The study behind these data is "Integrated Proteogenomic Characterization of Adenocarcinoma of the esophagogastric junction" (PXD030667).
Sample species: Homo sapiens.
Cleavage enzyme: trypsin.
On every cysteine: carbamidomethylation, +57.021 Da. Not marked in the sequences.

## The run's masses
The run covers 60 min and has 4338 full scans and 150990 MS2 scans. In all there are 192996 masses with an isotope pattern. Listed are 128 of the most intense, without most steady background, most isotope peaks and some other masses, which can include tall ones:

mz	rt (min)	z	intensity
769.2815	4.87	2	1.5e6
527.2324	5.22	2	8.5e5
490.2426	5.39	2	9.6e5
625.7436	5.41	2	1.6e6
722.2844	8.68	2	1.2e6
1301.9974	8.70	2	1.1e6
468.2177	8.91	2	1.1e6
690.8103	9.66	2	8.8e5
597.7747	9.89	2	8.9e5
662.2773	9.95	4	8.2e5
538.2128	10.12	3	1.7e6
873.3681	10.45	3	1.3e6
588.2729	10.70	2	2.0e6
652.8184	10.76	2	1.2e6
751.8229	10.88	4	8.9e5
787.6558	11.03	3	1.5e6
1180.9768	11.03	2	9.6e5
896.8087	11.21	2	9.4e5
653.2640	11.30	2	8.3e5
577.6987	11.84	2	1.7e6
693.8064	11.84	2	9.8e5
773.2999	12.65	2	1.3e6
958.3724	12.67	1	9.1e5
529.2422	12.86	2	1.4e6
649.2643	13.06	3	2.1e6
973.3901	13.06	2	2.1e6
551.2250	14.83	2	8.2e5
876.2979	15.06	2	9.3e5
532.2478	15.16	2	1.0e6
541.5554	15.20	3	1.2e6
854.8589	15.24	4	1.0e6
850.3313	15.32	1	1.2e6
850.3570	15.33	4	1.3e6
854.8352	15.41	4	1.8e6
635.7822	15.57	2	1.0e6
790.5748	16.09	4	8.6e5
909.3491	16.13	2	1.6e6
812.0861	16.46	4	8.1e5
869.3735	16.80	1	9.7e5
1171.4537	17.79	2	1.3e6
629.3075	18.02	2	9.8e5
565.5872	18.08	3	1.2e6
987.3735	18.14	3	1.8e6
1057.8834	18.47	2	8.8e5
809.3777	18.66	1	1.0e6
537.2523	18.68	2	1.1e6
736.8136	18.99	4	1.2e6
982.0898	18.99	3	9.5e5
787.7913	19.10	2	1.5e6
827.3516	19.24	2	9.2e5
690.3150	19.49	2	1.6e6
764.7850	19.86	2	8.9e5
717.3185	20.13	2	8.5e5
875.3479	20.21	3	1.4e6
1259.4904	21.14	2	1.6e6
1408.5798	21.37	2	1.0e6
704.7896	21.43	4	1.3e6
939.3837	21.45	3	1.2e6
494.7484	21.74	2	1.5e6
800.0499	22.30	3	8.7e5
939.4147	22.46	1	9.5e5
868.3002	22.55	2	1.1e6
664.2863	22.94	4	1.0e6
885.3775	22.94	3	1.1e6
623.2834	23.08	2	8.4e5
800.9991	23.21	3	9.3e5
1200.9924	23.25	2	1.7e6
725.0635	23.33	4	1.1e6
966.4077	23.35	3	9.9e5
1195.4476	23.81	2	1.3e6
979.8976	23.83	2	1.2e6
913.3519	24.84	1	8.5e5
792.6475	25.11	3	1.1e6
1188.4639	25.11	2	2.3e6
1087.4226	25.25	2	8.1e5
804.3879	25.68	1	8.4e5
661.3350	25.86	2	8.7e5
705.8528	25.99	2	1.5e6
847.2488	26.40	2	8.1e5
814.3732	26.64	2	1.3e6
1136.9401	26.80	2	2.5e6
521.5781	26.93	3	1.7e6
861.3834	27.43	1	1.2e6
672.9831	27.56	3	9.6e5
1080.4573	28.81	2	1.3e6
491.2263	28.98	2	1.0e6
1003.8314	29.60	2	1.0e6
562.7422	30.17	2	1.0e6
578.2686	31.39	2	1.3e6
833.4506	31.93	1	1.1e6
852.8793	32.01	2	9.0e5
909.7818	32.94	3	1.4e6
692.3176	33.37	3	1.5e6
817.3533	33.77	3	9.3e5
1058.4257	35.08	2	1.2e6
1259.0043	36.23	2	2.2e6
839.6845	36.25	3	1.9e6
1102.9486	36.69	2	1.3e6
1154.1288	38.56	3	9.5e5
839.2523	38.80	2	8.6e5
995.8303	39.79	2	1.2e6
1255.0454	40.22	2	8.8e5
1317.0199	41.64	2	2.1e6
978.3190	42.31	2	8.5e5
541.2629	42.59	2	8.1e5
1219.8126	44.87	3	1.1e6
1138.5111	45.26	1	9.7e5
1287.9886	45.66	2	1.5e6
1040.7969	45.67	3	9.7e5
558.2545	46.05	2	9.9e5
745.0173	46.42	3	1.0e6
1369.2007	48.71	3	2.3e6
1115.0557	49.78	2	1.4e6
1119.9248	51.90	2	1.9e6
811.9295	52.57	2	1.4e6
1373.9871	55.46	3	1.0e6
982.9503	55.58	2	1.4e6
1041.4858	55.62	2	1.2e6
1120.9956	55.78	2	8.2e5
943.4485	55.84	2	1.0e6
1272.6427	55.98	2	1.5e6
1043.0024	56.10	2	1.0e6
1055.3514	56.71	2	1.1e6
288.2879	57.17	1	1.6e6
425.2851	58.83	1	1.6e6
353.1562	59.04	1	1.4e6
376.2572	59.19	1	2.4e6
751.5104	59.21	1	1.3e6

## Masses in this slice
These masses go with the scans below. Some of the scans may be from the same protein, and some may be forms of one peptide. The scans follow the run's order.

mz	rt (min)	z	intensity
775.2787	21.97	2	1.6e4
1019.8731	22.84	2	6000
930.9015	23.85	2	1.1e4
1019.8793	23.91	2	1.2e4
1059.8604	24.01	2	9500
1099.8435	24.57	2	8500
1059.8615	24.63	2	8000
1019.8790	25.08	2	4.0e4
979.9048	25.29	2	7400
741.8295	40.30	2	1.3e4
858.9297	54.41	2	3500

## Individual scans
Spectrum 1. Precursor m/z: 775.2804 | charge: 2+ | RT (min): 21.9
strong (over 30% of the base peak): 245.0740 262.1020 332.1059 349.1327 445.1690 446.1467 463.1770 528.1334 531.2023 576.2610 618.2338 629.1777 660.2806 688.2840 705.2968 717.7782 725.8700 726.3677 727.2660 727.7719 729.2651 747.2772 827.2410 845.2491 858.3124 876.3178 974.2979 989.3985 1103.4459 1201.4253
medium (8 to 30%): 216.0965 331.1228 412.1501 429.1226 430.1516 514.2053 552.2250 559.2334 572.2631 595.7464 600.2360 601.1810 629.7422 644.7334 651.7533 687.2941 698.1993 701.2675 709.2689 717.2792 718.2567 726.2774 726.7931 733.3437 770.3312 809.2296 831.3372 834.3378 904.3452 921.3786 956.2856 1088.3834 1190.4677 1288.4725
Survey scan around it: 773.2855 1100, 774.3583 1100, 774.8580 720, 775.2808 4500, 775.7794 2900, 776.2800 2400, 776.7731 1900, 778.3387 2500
Peptide candidates:
  S[+79.9663]ASSDTSEELNSQD	leaning, 75%
  SASS[+79.9663]DTSEELNSQD	doubtful, 15%
  SAS[+79.9663]SDTSEELNSQD	doubtful, 10%
Positional isomers that this scan does not fully resolve.
Protein: Na(+)/H(+) exchange regulatory cofactor NHE-RF1 (NHERF1, O14745)
Explained peaks (best match):
* 216.10 = internal-SQ
* 245.07 = y2-NH3
* 262.10 = y2
* 331.12 = y3-H2O
* 332.11 = y3-NH3
* 349.13 = y3
* 430.15 = b5-H3PO4
* 445.17 = y4-H2O
* 446.15 = y4-NH3
* 463.18 = y4
* 528.13 = b5
* 531.20 = b6-H3PO4
* 559.23 = y5-NH3
* 576.26 = y5
* 601.18 = a6
* 618.23 = b7-H3PO4
* 629.18 = b6
* 687.29 = y6-H2O
* 688.28 = y6-NH3
* 698.20 = b7-H2O
* 705.30 = y6
* 747.28 = b8-H3PO4
* 827.24 = b8-H2O
* 834.34 = y7
* 845.25 = b8
* 876.32 = b9-H3PO4
* 904.35 = y8-NH3
* 921.38 = y8
* 956.29 = b9-H2O
* 974.30 = b9
* 989.40 = b10-H3PO4
* 1103.45 = b11-H3PO4
* 1190.47 = b12-H3PO4
* 1201.43 = b11
* 1288.47 = b12

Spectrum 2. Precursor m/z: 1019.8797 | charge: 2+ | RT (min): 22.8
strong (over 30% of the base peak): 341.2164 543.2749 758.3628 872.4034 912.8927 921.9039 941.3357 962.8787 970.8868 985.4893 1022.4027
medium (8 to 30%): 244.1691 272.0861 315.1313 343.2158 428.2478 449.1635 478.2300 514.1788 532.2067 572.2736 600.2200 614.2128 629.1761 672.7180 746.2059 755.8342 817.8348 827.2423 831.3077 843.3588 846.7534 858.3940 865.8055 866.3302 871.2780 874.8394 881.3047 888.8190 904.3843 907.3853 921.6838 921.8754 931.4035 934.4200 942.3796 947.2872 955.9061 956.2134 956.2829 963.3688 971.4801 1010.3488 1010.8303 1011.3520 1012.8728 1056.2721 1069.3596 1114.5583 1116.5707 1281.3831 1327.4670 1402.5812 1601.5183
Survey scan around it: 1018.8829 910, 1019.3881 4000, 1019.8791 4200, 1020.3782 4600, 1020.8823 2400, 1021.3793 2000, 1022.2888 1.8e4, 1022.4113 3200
Peptide candidates:
  S[+79.9663]ASSDTS[+79.9663]EELNSQDSPPK	tentative, 55%
  SASS[+79.9663]DTS[+79.9663]EELNSQDSPPK	doubtful, 20%
  SAS[+79.9663]SDTS[+79.9663]EELNSQDSPPK	doubtful, 10%
  S[+79.9663]ASSDT[+79.9663]SEELNSQDSPPK	doubtful, 5%
Positional isomers that this scan does not fully resolve.
Protein: Na(+)/H(+) exchange regulatory cofactor NHE-RF1 (NHERF1, O14745)
Explained peaks (best match):
* 315.13 = b4-H3PO4
* 341.22 = y3
* 428.25 = y4
* 543.27 = y5
* 629.18 = b6
* 758.36 = y7
* 827.24 = b8-H3PO4
* 872.40 = y8
* 956.28 = b9-H3PO4
* 970.89 = prec-H3PO4^2
* 985.49 = y9
* 1011.35 = prec-NH3^2
* 1069.36 = b10-H3PO4
* 1281.38 = b11

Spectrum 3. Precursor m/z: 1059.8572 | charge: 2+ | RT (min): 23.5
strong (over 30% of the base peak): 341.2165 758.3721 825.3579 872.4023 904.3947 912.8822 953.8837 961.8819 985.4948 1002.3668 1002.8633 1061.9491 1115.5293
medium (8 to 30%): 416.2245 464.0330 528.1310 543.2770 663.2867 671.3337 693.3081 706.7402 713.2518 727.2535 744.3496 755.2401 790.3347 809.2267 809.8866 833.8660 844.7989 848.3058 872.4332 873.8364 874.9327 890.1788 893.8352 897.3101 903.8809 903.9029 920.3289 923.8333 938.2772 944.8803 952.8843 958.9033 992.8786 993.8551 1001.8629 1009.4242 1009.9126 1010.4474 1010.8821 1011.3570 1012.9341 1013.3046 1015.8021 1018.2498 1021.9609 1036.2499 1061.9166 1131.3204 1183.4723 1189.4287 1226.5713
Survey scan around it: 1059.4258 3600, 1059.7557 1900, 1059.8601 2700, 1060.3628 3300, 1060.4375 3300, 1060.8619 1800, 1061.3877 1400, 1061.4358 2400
Peptide candidates:
  S[+79.9663]ASSDT[+79.9663]S[+79.9663]EELNSQDSPPK	doubtful, 20%
  S[+79.9663]ASS[+79.9663]DTS[+79.9663]EELNSQDSPPK	doubtful, 15%
  S[+79.9663]AS[+79.9663]SDTS[+79.9663]EELNSQDSPPK	doubtful, 10%
  SAS[+79.9663]SDT[+79.9663]S[+79.9663]EELNSQDSPPK	doubtful, 10%
Positional isomers that this scan does not fully resolve.
Protein: Na(+)/H(+) exchange regulatory cofactor NHE-RF1 (NHERF1, O14745), if the peptide is right
Explained peaks (best match):
* 341.22 = y3
* 528.13 = b5
* 543.28 = y5
* 671.33 = y6
* 758.37 = y7
* 844.80 = y14-H2O^2
* 872.40 = y8
* 985.49 = y9
* 1010.88 = prec-H3PO4^2
* 1036.25 = b9-H3PO4

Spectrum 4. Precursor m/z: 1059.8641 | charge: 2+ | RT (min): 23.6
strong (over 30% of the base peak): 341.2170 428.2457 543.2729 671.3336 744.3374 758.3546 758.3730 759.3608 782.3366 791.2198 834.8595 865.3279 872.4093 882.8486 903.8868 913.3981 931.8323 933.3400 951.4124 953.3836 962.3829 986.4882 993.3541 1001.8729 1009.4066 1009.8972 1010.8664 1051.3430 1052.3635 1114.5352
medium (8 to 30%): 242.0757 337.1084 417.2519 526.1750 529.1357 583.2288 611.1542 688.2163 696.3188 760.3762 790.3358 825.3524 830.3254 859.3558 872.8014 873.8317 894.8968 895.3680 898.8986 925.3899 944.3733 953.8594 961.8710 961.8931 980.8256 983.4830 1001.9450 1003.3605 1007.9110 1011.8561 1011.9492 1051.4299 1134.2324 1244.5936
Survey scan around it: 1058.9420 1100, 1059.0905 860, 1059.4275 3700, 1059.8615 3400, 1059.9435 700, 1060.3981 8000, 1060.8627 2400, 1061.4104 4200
Peptide candidates:
  SASS[+79.9663]DT[+79.9663]S[+79.9663]EELNSQDSPPK	tentative, 40%
  SAS[+79.9663]S[+79.9663]DT[+79.9663]SEELNSQDSPPK	doubtful, 20%
  SAS[+79.9663]S[+79.9663]DTS[+79.9663]EELNSQDSPPK	doubtful, 15%
  SAS[+79.9663]SDT[+79.9663]S[+79.9663]EELNSQDSPPK	doubtful, 5%
Positional isomers that this scan does not fully resolve.
Protein: Na(+)/H(+) exchange regulatory cofactor NHE-RF1 (NHERF1, O14745), if the peptide is right
Explained peaks (best match):
* 341.22 = y3
* 428.25 = y4
* 543.27 = y5
* 671.33 = y6
* 758.37 = y7
* 872.41 = y8
* 931.83 = y16-H3PO4^2
* 980.83 = y16^2
* 1010.87 = prec-H3PO4^2
* 1051.34 = prec-NH3^2
* 1114.54 = y10
* 1134.23 = b9

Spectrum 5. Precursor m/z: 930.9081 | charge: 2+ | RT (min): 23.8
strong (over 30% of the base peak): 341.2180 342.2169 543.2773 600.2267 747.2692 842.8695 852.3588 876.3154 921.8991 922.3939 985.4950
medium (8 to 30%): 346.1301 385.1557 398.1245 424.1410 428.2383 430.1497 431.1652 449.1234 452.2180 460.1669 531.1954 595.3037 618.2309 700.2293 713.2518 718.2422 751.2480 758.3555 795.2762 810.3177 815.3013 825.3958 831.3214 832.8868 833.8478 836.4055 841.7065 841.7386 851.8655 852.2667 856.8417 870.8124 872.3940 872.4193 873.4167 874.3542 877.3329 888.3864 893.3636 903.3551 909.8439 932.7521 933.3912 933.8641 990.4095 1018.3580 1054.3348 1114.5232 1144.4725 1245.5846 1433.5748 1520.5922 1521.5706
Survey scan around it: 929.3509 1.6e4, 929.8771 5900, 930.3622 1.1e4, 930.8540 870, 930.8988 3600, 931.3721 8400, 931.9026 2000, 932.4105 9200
Peptide candidates:
  SASSDTS[-18.0106]EELNSQDSPPK	doubtful, 20%
  SAS[-18.0106]SDTSEELNSQDSPPK	doubtful, 20%
  SASS[-18.0106]DTSEELNSQDSPPK	doubtful, 20%
  SASSDT[-18.0106]SEELNSQDSPPK	doubtful, 10%
Positional isomers that this scan does not fully resolve.
Protein: Na(+)/H(+) exchange regulatory cofactor NHE-RF1 (NHERF1, O14745), if the peptide is right
Explained peaks (best match):
* 341.22 = y3
* 430.15 = b5-H2O
* 531.20 = b6-H2O
* 543.28 = y5
* 600.23 = b7-H2O
* 618.23 = b7
* 747.27 = b8
* 758.36 = y7
* 842.87 = y16-H2O^2
* 851.87 = y16^2
* 872.42 = y8
* 876.32 = b9
* 921.90 = prec-H2O^2
* 922.39 = prec-NH3^2
* 985.50 = y9
* 1114.52 = y10
* 1433.57 = b14
* 1520.59 = b15

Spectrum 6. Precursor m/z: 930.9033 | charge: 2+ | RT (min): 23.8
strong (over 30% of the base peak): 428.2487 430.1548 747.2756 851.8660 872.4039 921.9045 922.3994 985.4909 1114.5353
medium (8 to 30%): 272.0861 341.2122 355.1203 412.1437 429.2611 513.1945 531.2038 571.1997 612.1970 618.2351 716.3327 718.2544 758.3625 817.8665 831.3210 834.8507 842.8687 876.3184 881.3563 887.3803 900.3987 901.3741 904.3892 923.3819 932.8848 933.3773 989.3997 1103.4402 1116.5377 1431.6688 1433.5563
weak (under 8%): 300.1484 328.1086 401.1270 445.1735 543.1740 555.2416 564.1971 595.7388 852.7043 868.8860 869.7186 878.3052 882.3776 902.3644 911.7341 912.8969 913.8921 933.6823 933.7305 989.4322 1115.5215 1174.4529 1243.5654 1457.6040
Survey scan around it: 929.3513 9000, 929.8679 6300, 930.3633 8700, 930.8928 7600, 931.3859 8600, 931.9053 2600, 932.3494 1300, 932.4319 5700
Peptide candidates:
  SAS[-18.0106]SDTSEELNSQDSPPK	tentative, 40%
  SASS[-18.0106]DTSEELNSQDSPPK	tentative, 40%
  SASSD[-18.0106]TSEELNSQDSPPK	doubtful, 5%
  S[-18.0106]ASSDTSEELNSQDSPPK	doubtful, 5%
Positional isomers that this scan does not fully resolve.
Protein: Na(+)/H(+) exchange regulatory cofactor NHE-RF1 (NHERF1, O14745)
Explained peaks (best match):
* 272.09 = internal-S[-18.0106]SD
* 341.21 = y3
* 412.14 = b5-H2O
* 428.25 = y4
* 430.15 = b5
* 513.19 = b6-H2O
* 531.20 = b6
* 618.24 = b7
* 716.33 = y13^2
* 747.28 = b8
* 758.36 = y7
* 842.87 = y16-H2O^2
* 851.87 = y16^2
* 872.40 = y8
* 876.32 = b9
* 887.38 = y17^2
* 921.90 = prec-H2O^2
* 922.40 = prec-NH3^2
* 985.49 = y9
* 989.40 = b10
* 1103.44 = b11
* 1114.54 = y10
* 1243.57 = y11
* 1431.67 = y13
* 1433.56 = b14

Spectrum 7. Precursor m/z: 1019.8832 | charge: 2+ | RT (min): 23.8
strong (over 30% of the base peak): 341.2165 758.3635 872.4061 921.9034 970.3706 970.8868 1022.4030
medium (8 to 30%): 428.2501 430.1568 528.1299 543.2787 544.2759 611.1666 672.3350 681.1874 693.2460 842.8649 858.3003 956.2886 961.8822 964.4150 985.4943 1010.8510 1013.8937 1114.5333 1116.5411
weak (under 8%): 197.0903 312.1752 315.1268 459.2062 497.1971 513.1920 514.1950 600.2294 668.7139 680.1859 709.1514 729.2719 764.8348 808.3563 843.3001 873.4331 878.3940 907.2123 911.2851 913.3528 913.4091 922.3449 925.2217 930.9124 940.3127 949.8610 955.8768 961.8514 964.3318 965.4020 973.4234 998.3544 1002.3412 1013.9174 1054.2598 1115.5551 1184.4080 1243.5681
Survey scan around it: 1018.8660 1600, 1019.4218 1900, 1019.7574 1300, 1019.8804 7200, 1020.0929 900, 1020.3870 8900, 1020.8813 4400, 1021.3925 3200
Peptide candidates:
  S[+79.9663]ASSDT[+79.9663]SEELNSQDSPPK	tentative, 40%
  SAS[+79.9663]SDT[+79.9663]SEELNSQDSPPK	doubtful, 25%
  SASS[+79.9663]DT[+79.9663]SEELNSQDSPPK	doubtful, 20%
  S[+79.9663]ASSDTS[+79.9663]EELNSQDSPPK	doubtful, 5%
Positional isomers that this scan does not fully resolve.
Protein: Na(+)/H(+) exchange regulatory cofactor NHE-RF1 (NHERF1, O14745)
Explained peaks (best match):
* 315.13 = b4-H3PO4
* 341.22 = y3
* 428.25 = y4
* 430.16 = b5-H3PO4
* 459.21 = internal-SEEL
* 528.13 = b5
* 543.28 = y5
* 611.17 = b6-H3PO4
* 709.15 = b6
* 758.36 = y7
* 764.83 = y14-H3PO4^2
* 808.36 = y15-H3PO4^2
* 872.41 = y8
* 907.21 = b8-H2O
* 925.22 = b8
* 956.29 = b9-H3PO4
* 970.89 = prec-H3PO4^2
* 985.49 = y9
* 1054.26 = b9
* 1114.53 = y10
* 1243.57 = y11

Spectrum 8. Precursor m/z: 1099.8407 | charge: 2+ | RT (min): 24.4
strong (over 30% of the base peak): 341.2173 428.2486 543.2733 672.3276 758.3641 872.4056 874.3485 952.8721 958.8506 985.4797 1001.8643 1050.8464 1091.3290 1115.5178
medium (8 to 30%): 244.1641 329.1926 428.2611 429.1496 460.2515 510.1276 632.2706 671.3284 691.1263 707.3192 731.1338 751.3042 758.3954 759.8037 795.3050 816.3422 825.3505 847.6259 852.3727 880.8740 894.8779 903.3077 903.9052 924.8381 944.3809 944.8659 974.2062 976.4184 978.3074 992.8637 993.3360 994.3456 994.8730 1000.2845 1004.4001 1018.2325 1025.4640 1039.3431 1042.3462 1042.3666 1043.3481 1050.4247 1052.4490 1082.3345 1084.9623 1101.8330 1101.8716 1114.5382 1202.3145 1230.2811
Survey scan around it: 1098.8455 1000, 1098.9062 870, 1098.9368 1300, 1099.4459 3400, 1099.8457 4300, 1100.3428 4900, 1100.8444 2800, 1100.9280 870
Peptide candidates:
  S[+79.9663]AS[+79.9663]S[+79.9663]DTS[+79.9663]EELNSQDSPPK	doubtful, 30%
  S[+79.9663]ASS[+79.9663]DT[+79.9663]S[+79.9663]EELNSQDSPPK	doubtful, 25%
  S[+79.9663]AS[+79.9663]SDT[+79.9663]S[+79.9663]EELNSQDSPPK	doubtful, 20%
  SAS[+79.9663]S[+79.9663]DT[+79.9663]S[+79.9663]EELNSQDSPPK	doubtful, 15%
Positional isomers that this scan does not fully resolve.
Protein: Na(+)/H(+) exchange regulatory cofactor NHE-RF1 (NHERF1, O14745)
Explained peaks (best match):
* 244.16 = y2
* 341.22 = y3
* 428.25 = y4
* 543.27 = y5
* 671.33 = y6
* 691.13 = b6-H3PO4
* 707.32 = y13-H3PO4^2
* 758.36 = y7
* 872.41 = y8
* 985.48 = y9
* 1050.85 = prec-H3PO4^2
* 1091.33 = prec-NH3^2
* 1114.54 = y10

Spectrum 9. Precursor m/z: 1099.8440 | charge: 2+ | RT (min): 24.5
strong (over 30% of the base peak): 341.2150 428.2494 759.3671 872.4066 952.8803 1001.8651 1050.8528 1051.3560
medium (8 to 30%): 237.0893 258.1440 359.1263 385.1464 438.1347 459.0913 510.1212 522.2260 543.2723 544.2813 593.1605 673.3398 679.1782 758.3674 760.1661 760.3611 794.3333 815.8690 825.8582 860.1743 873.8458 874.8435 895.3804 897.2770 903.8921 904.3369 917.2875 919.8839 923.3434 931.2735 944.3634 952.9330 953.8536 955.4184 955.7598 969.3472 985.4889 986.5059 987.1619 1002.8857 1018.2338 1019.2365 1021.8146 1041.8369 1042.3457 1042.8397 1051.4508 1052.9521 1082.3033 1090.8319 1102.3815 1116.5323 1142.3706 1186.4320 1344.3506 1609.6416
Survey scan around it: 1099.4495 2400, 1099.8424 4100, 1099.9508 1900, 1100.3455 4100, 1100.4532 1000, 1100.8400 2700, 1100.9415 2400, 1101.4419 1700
Peptide candidates:
  S[+79.9663]ASS[+79.9663]DT[+79.9663]S[+79.9663]EELNSQDSPPK	tentative, 40%
  S[+79.9663]AS[+79.9663]SDT[+79.9663]S[+79.9663]EELNSQDSPPK	doubtful, 30%
  SAS[+79.9663]S[+79.9663]DT[+79.9663]S[+79.9663]EELNSQDSPPK	doubtful, 10%
Positional isomers that this scan does not fully resolve.
Protein: Na(+)/H(+) exchange regulatory cofactor NHE-RF1 (NHERF1, O14745)
Explained peaks (best match):
* 341.22 = y3
* 428.25 = y4
* 510.12 = b5-H3PO4
* 543.27 = y5
* 758.37 = y7
* 872.41 = y8
* 985.49 = y9
* 987.16 = b8-H3PO4
* 1050.85 = prec-H3PO4^2
* 1051.36 = prec-H3PO4^2 isotope
* 1090.83 = prec-H2O^2

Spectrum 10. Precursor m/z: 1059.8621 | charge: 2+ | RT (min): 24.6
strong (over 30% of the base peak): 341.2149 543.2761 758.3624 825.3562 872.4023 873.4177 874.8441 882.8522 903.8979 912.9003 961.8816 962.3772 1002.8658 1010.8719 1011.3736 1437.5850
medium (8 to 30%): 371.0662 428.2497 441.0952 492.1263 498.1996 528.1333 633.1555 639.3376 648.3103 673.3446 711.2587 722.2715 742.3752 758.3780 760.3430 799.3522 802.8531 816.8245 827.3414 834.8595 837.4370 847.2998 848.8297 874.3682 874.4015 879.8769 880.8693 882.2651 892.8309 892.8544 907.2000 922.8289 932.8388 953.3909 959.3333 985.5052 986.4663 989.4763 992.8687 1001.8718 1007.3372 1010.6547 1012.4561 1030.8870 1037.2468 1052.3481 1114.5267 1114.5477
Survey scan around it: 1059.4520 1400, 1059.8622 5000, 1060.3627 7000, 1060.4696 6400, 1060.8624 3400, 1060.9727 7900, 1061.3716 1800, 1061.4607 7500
Peptide candidates:
  S[+79.9663]ASSDT[+79.9663]S[+79.9663]EELNSQDSPPK	doubtful, 20%
  SAS[+79.9663]SDT[+79.9663]S[+79.9663]EELNSQDSPPK	doubtful, 15%
  SASS[+79.9663]DT[+79.9663]S[+79.9663]EELNSQDSPPK	doubtful, 15%
  S[+79.9663]ASS[+79.9663]DTS[+79.9663]EELNSQDSPPK	doubtful, 10%
Positional isomers that this scan does not fully resolve.
Protein: Na(+)/H(+) exchange regulatory cofactor NHE-RF1 (NHERF1, O14745), if the peptide is right
Explained peaks (best match):
* 341.21 = y3
* 428.25 = y4
* 528.13 = b5
* 543.28 = y5
* 758.36 = y7
* 872.40 = y8
* 907.20 = b8-H3PO4
* 985.51 = y9
* 1010.87 = prec-H3PO4^2
* 1011.37 = prec-H3PO4^2 isotope
* 1114.55 = y10

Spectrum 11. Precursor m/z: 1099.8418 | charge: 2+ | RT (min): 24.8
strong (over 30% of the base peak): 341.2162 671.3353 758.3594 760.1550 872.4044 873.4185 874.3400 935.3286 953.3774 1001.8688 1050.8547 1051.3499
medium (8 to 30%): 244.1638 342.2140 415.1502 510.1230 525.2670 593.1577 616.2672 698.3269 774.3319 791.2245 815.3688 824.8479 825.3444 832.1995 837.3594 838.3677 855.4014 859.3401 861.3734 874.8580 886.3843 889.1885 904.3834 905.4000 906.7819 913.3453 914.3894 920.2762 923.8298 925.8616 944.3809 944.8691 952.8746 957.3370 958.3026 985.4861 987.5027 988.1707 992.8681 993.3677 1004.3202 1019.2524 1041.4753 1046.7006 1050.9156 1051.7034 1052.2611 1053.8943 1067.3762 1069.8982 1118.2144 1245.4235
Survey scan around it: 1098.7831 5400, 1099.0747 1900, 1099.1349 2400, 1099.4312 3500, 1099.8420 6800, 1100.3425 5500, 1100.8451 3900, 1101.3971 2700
Peptide candidates:
  S[+79.9663]ASS[+79.9663]DT[+79.9663]S[+79.9663]EELNSQDSPPK	doubtful, 35%
  S[+79.9663]AS[+79.9663]SDT[+79.9663]S[+79.9663]EELNSQDSPPK	doubtful, 30%
  SAS[+79.9663]S[+79.9663]DT[+79.9663]S[+79.9663]EELNSQDSPPK	doubtful, 10%
  S[+79.9663]AS[+79.9663]S[+79.9663]DTS[+79.9663]EELNSQDSPPK	doubtful, 5%
Positional isomers that this scan does not fully resolve.
Protein: Na(+)/H(+) exchange regulatory cofactor NHE-RF1 (NHERF1, O14745)
Explained peaks (best match):
* 244.16 = y2
* 341.22 = y3
* 510.12 = b5-H3PO4
* 525.27 = y5-H2O
* 671.34 = y6
* 758.36 = y7
* 872.40 = y8
* 985.49 = y9
* 1050.85 = prec-H3PO4^2
* 1051.35 = prec-H3PO4^2 isotope

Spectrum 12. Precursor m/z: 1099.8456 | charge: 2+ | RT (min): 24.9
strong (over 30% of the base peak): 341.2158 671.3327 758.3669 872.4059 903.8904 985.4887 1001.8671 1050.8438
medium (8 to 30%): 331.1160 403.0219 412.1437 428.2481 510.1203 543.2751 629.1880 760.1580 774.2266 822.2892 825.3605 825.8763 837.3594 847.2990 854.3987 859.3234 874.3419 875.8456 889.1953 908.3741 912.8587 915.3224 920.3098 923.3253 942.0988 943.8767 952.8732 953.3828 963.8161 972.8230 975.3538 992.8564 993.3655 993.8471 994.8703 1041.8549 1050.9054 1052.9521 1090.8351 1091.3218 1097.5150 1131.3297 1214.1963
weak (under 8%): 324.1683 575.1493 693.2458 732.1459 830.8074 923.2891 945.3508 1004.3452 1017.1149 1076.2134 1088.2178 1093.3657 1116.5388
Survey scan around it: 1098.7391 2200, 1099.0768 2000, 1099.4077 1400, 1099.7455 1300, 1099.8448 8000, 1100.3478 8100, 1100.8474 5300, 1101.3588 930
Peptide candidates:
  SAS[+79.9663]S[+79.9663]DT[+79.9663]S[+79.9663]EELNSQDSPPK	tentative, 40%
  S[+79.9663]ASS[+79.9663]DT[+79.9663]S[+79.9663]EELNSQDSPPK	doubtful, 25%
  S[+79.9663]AS[+79.9663]SDT[+79.9663]S[+79.9663]EELNSQDSPPK	doubtful, 20%
Positional isomers that this scan does not fully resolve.
Protein: Na(+)/H(+) exchange regulatory cofactor NHE-RF1 (NHERF1, O14745)
Explained peaks (best match):
* 341.22 = y3
* 428.25 = y4
* 510.12 = b5-H3PO4
* 543.28 = y5
* 671.33 = y6
* 758.37 = y7
* 854.40 = y8-H2O
* 872.41 = y8
* 985.49 = y9
* 1050.84 = prec-H3PO4^2
* 1090.84 = prec-H2O^2
* 1091.32 = prec-NH3^2
* 1097.52 = y10-NH3
* 1214.20 = b9

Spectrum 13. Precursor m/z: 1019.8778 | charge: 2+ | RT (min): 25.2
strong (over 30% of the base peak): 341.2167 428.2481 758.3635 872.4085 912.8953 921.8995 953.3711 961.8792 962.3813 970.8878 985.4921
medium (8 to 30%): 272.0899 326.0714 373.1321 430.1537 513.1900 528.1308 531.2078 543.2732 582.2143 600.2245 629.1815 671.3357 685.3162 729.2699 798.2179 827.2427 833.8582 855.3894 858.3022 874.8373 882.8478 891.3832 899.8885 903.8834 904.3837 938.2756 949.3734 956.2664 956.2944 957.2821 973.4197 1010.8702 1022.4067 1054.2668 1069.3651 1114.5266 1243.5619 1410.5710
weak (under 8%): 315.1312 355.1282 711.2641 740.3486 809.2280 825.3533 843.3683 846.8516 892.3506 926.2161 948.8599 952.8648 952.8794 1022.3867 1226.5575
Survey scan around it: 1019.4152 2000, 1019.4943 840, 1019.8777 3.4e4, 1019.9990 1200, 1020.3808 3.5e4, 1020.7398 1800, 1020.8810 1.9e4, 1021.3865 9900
Peptide candidates:
  S[+79.9663]ASSDTS[+79.9663]EELNSQDSPPK	leaning, 65%
  SAS[+79.9663]SDTS[+79.9663]EELNSQDSPPK	doubtful, 20%
  SASS[+79.9663]DTS[+79.9663]EELNSQDSPPK	doubtful, 10%
Positional isomers that this scan does not fully resolve.
Protein: Na(+)/H(+) exchange regulatory cofactor NHE-RF1 (NHERF1, O14745)
Explained peaks (best match):
* 315.13 = b4-H3PO4
* 326.07 = b3
* 341.22 = y3
* 428.25 = y4
* 430.15 = b5-H3PO4
* 528.13 = b5
* 531.21 = b6-H3PO4
* 543.27 = y5
* 629.18 = b6
* 671.34 = y6
* 740.35 = y7-H2O
* 758.36 = y7
* 827.24 = b8-H3PO4
* 855.39 = y8-NH3
* 872.41 = y8
* 892.35 = y16-NH3^2
* 956.29 = b9-H3PO4
* 970.89 = prec-H3PO4^2
* 985.49 = y9
* 1010.87 = prec-H2O^2
* 1054.27 = b9
* 1069.37 = b10-H3PO4
* 1114.53 = y10
* 1226.56 = y11-NH3
* 1243.56 = y11
* 1410.57 = y12

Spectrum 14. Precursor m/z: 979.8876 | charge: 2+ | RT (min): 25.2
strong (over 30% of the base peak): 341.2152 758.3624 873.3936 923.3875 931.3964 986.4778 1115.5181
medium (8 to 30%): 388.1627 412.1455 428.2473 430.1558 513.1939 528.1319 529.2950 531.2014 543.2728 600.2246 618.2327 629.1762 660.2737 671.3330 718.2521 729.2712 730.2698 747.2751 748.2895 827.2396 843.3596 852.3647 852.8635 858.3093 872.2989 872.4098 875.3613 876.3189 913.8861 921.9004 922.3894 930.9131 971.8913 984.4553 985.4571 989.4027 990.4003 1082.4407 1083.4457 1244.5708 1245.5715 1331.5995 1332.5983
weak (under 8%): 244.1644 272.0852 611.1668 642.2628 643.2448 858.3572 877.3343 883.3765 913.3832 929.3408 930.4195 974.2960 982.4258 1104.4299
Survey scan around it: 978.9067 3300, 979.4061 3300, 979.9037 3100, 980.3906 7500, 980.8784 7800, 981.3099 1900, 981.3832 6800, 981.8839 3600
Peptide candidates:
  S[+79.9663]ASSDTSEELNSQDSPPK	tentative, 50%
  SASS[+79.9663]DTSEELNSQDSPPK	tentative, 40%
  SAS[+79.9663]SDTSEELNSQDSPPK	doubtful, 10%
Positional isomers that this scan does not fully resolve.
Protein: Na(+)/H(+) exchange regulatory cofactor NHE-RF1 (NHERF1, O14745)
Explained peaks (best match):
* 244.16 = y2
* 341.22 = y3
* 428.25 = y4
* 430.16 = b5-H3PO4
* 528.13 = b5
* 531.20 = b6-H3PO4
* 543.27 = y5
* 611.17 = b6-H2O
* 618.23 = b7-H3PO4
* 629.18 = b6
* 671.33 = y6
* 747.28 = b8-H3PO4
* 758.36 = y7
* 827.24 = b8-H2O
* 852.36 = y16-NH3^2
* 852.86 = y16-NH3^2 isotope
* 872.41 = y8
* 876.32 = b9-H3PO4
* 930.91 = prec-H3PO4^2
* 974.30 = b9
* 989.40 = b10-H3PO4
* 990.40 = b10-H3PO4 isotope

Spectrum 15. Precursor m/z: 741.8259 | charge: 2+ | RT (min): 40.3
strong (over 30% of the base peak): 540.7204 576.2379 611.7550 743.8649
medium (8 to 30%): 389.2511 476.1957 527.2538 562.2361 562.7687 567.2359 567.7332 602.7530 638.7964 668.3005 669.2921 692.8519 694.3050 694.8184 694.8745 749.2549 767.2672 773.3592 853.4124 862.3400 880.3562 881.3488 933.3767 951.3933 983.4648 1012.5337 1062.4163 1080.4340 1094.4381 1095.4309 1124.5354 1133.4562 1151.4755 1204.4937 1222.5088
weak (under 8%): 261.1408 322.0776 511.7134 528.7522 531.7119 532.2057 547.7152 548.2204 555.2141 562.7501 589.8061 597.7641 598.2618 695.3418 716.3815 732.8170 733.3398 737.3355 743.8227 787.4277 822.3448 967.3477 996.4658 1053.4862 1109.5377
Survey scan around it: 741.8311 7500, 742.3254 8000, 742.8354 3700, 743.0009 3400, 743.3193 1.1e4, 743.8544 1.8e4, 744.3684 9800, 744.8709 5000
Peptide candidates:
  ENS[+79.9663]REALAEAALE	confident, 99%
Protein: Na(+)/H(+) exchange regulatory cofactor NHE-RF1 (NHERF1, O14745)
Explained peaks:
* 261.14 = y2
* 476.20 = b8^2
* 527.25 = b10-H3PO4^2
* 531.71 = b9-H2O^2
* 532.21 = b9-NH3^2
* 540.72 = b9^2
* 562.77 = b11-H3PO4^2
* 567.24 = b10-H2O^2
* 567.73 = b10-NH3^2
* 576.24 = b10^2
* 598.26 = b5-H3PO4
* 602.75 = b11-H2O^2
* 611.76 = b11^2
* 668.30 = b12^2
* 669.29 = b6-H3PO4
* 716.38 = y7
* 732.82 = prec-H2O^2
* 749.25 = b6-H2O
* 767.27 = b6
* 787.43 = y8
* 853.41 = b8-H3PO4
* 862.34 = b7-H2O
* 880.36 = b7
* 933.38 = b8-H2O
* 951.39 = b8
* 1053.49 = b10-H3PO4
* 1062.42 = b9-H2O
* 1080.43 = b9
* 1124.54 = b11-H3PO4
* 1133.46 = b10-H2O
* 1151.48 = b10
* 1204.49 = b11-H2O
* 1222.51 = b11

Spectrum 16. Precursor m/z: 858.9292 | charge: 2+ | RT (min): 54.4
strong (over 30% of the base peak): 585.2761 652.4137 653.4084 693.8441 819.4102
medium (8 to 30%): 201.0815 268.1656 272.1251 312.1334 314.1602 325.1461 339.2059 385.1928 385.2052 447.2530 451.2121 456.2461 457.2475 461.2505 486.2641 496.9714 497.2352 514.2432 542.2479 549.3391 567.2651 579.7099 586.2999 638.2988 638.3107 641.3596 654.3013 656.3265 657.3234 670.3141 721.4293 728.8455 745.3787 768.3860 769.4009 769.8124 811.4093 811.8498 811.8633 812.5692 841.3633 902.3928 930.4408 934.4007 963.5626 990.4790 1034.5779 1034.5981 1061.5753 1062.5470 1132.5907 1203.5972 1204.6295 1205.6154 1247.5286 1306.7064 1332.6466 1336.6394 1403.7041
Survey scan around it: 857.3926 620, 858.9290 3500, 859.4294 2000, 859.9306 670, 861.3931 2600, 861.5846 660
Peptide candidates:
  EALAEAALES[+79.9663]PRPALV	confident, 99%
Protein: Na(+)/H(+) exchange regulatory cofactor NHE-RF1 (NHERF1, O14745)
Explained peaks:
* 272.13 = internal-AEA
* 385.21 = b4
* 514.24 = b5
* 638.31 = b7-H2O
* 652.41 = y6
* 656.33 = b7
* 693.84 = y13-NH3^2
* 721.43 = y7-H3PO4
* 769.40 = b8
* 819.41 = y7
* 930.44 = y8-H2O
* 963.56 = y9-H3PO4
* 1034.60 = y10-H3PO4
* 1132.59 = y10
* 1203.60 = y11
* 1332.65 = y12
* 1403.70 = y13

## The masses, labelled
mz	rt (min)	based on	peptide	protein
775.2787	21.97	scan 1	S[+79.9663]ASSDTSEELNSQD (site uncertain)	NHERF1
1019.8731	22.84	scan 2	S[+79.9663]ASSDTS[+79.9663]EELNSQDSPPK (site uncertain)	NHERF1
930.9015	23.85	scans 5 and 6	SAS[-18.0106]SDTSEELNSQDSPPK (site uncertain)	NHERF1
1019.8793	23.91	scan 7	S[+79.9663]ASSDT[+79.9663]SEELNSQDSPPK (site uncertain)	NHERF1
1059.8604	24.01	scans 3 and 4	SASS[+79.9663]DT[+79.9663]S[+79.9663]EELNSQDSPPK (only a guess)	NHERF1, if the peptide is right
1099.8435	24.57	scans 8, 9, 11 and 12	S[+79.9663]ASS[+79.9663]DT[+79.9663]S[+79.9663]EELNSQDSPPK (site uncertain)	NHERF1
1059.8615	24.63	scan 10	S[+79.9663]ASSDT[+79.9663]S[+79.9663]EELNSQDSPPK (only a guess)	NHERF1, if the peptide is right
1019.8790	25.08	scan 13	S[+79.9663]ASSDTS[+79.9663]EELNSQDSPPK (site uncertain)	NHERF1
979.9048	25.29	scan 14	S[+79.9663]ASSDTSEELNSQDSPPK (site uncertain)	NHERF1
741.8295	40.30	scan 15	ENS[+79.9663]REALAEAALE	NHERF1
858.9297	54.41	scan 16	EALAEAALES[+79.9663]PRPALV	NHERF1

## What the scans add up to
- Scans 1, 2, 6, 7, 8, 9, 11, 12, 13, 14, 15 and 16: 4 peptides of Na(+)/H(+) exchange regulatory cofactor NHE-RF1 (NHERF1, O14745). These scans cover residues 267-286 and 288-305 of its 358 residues. Scans 3, 4, 5 and 10 may belong here too.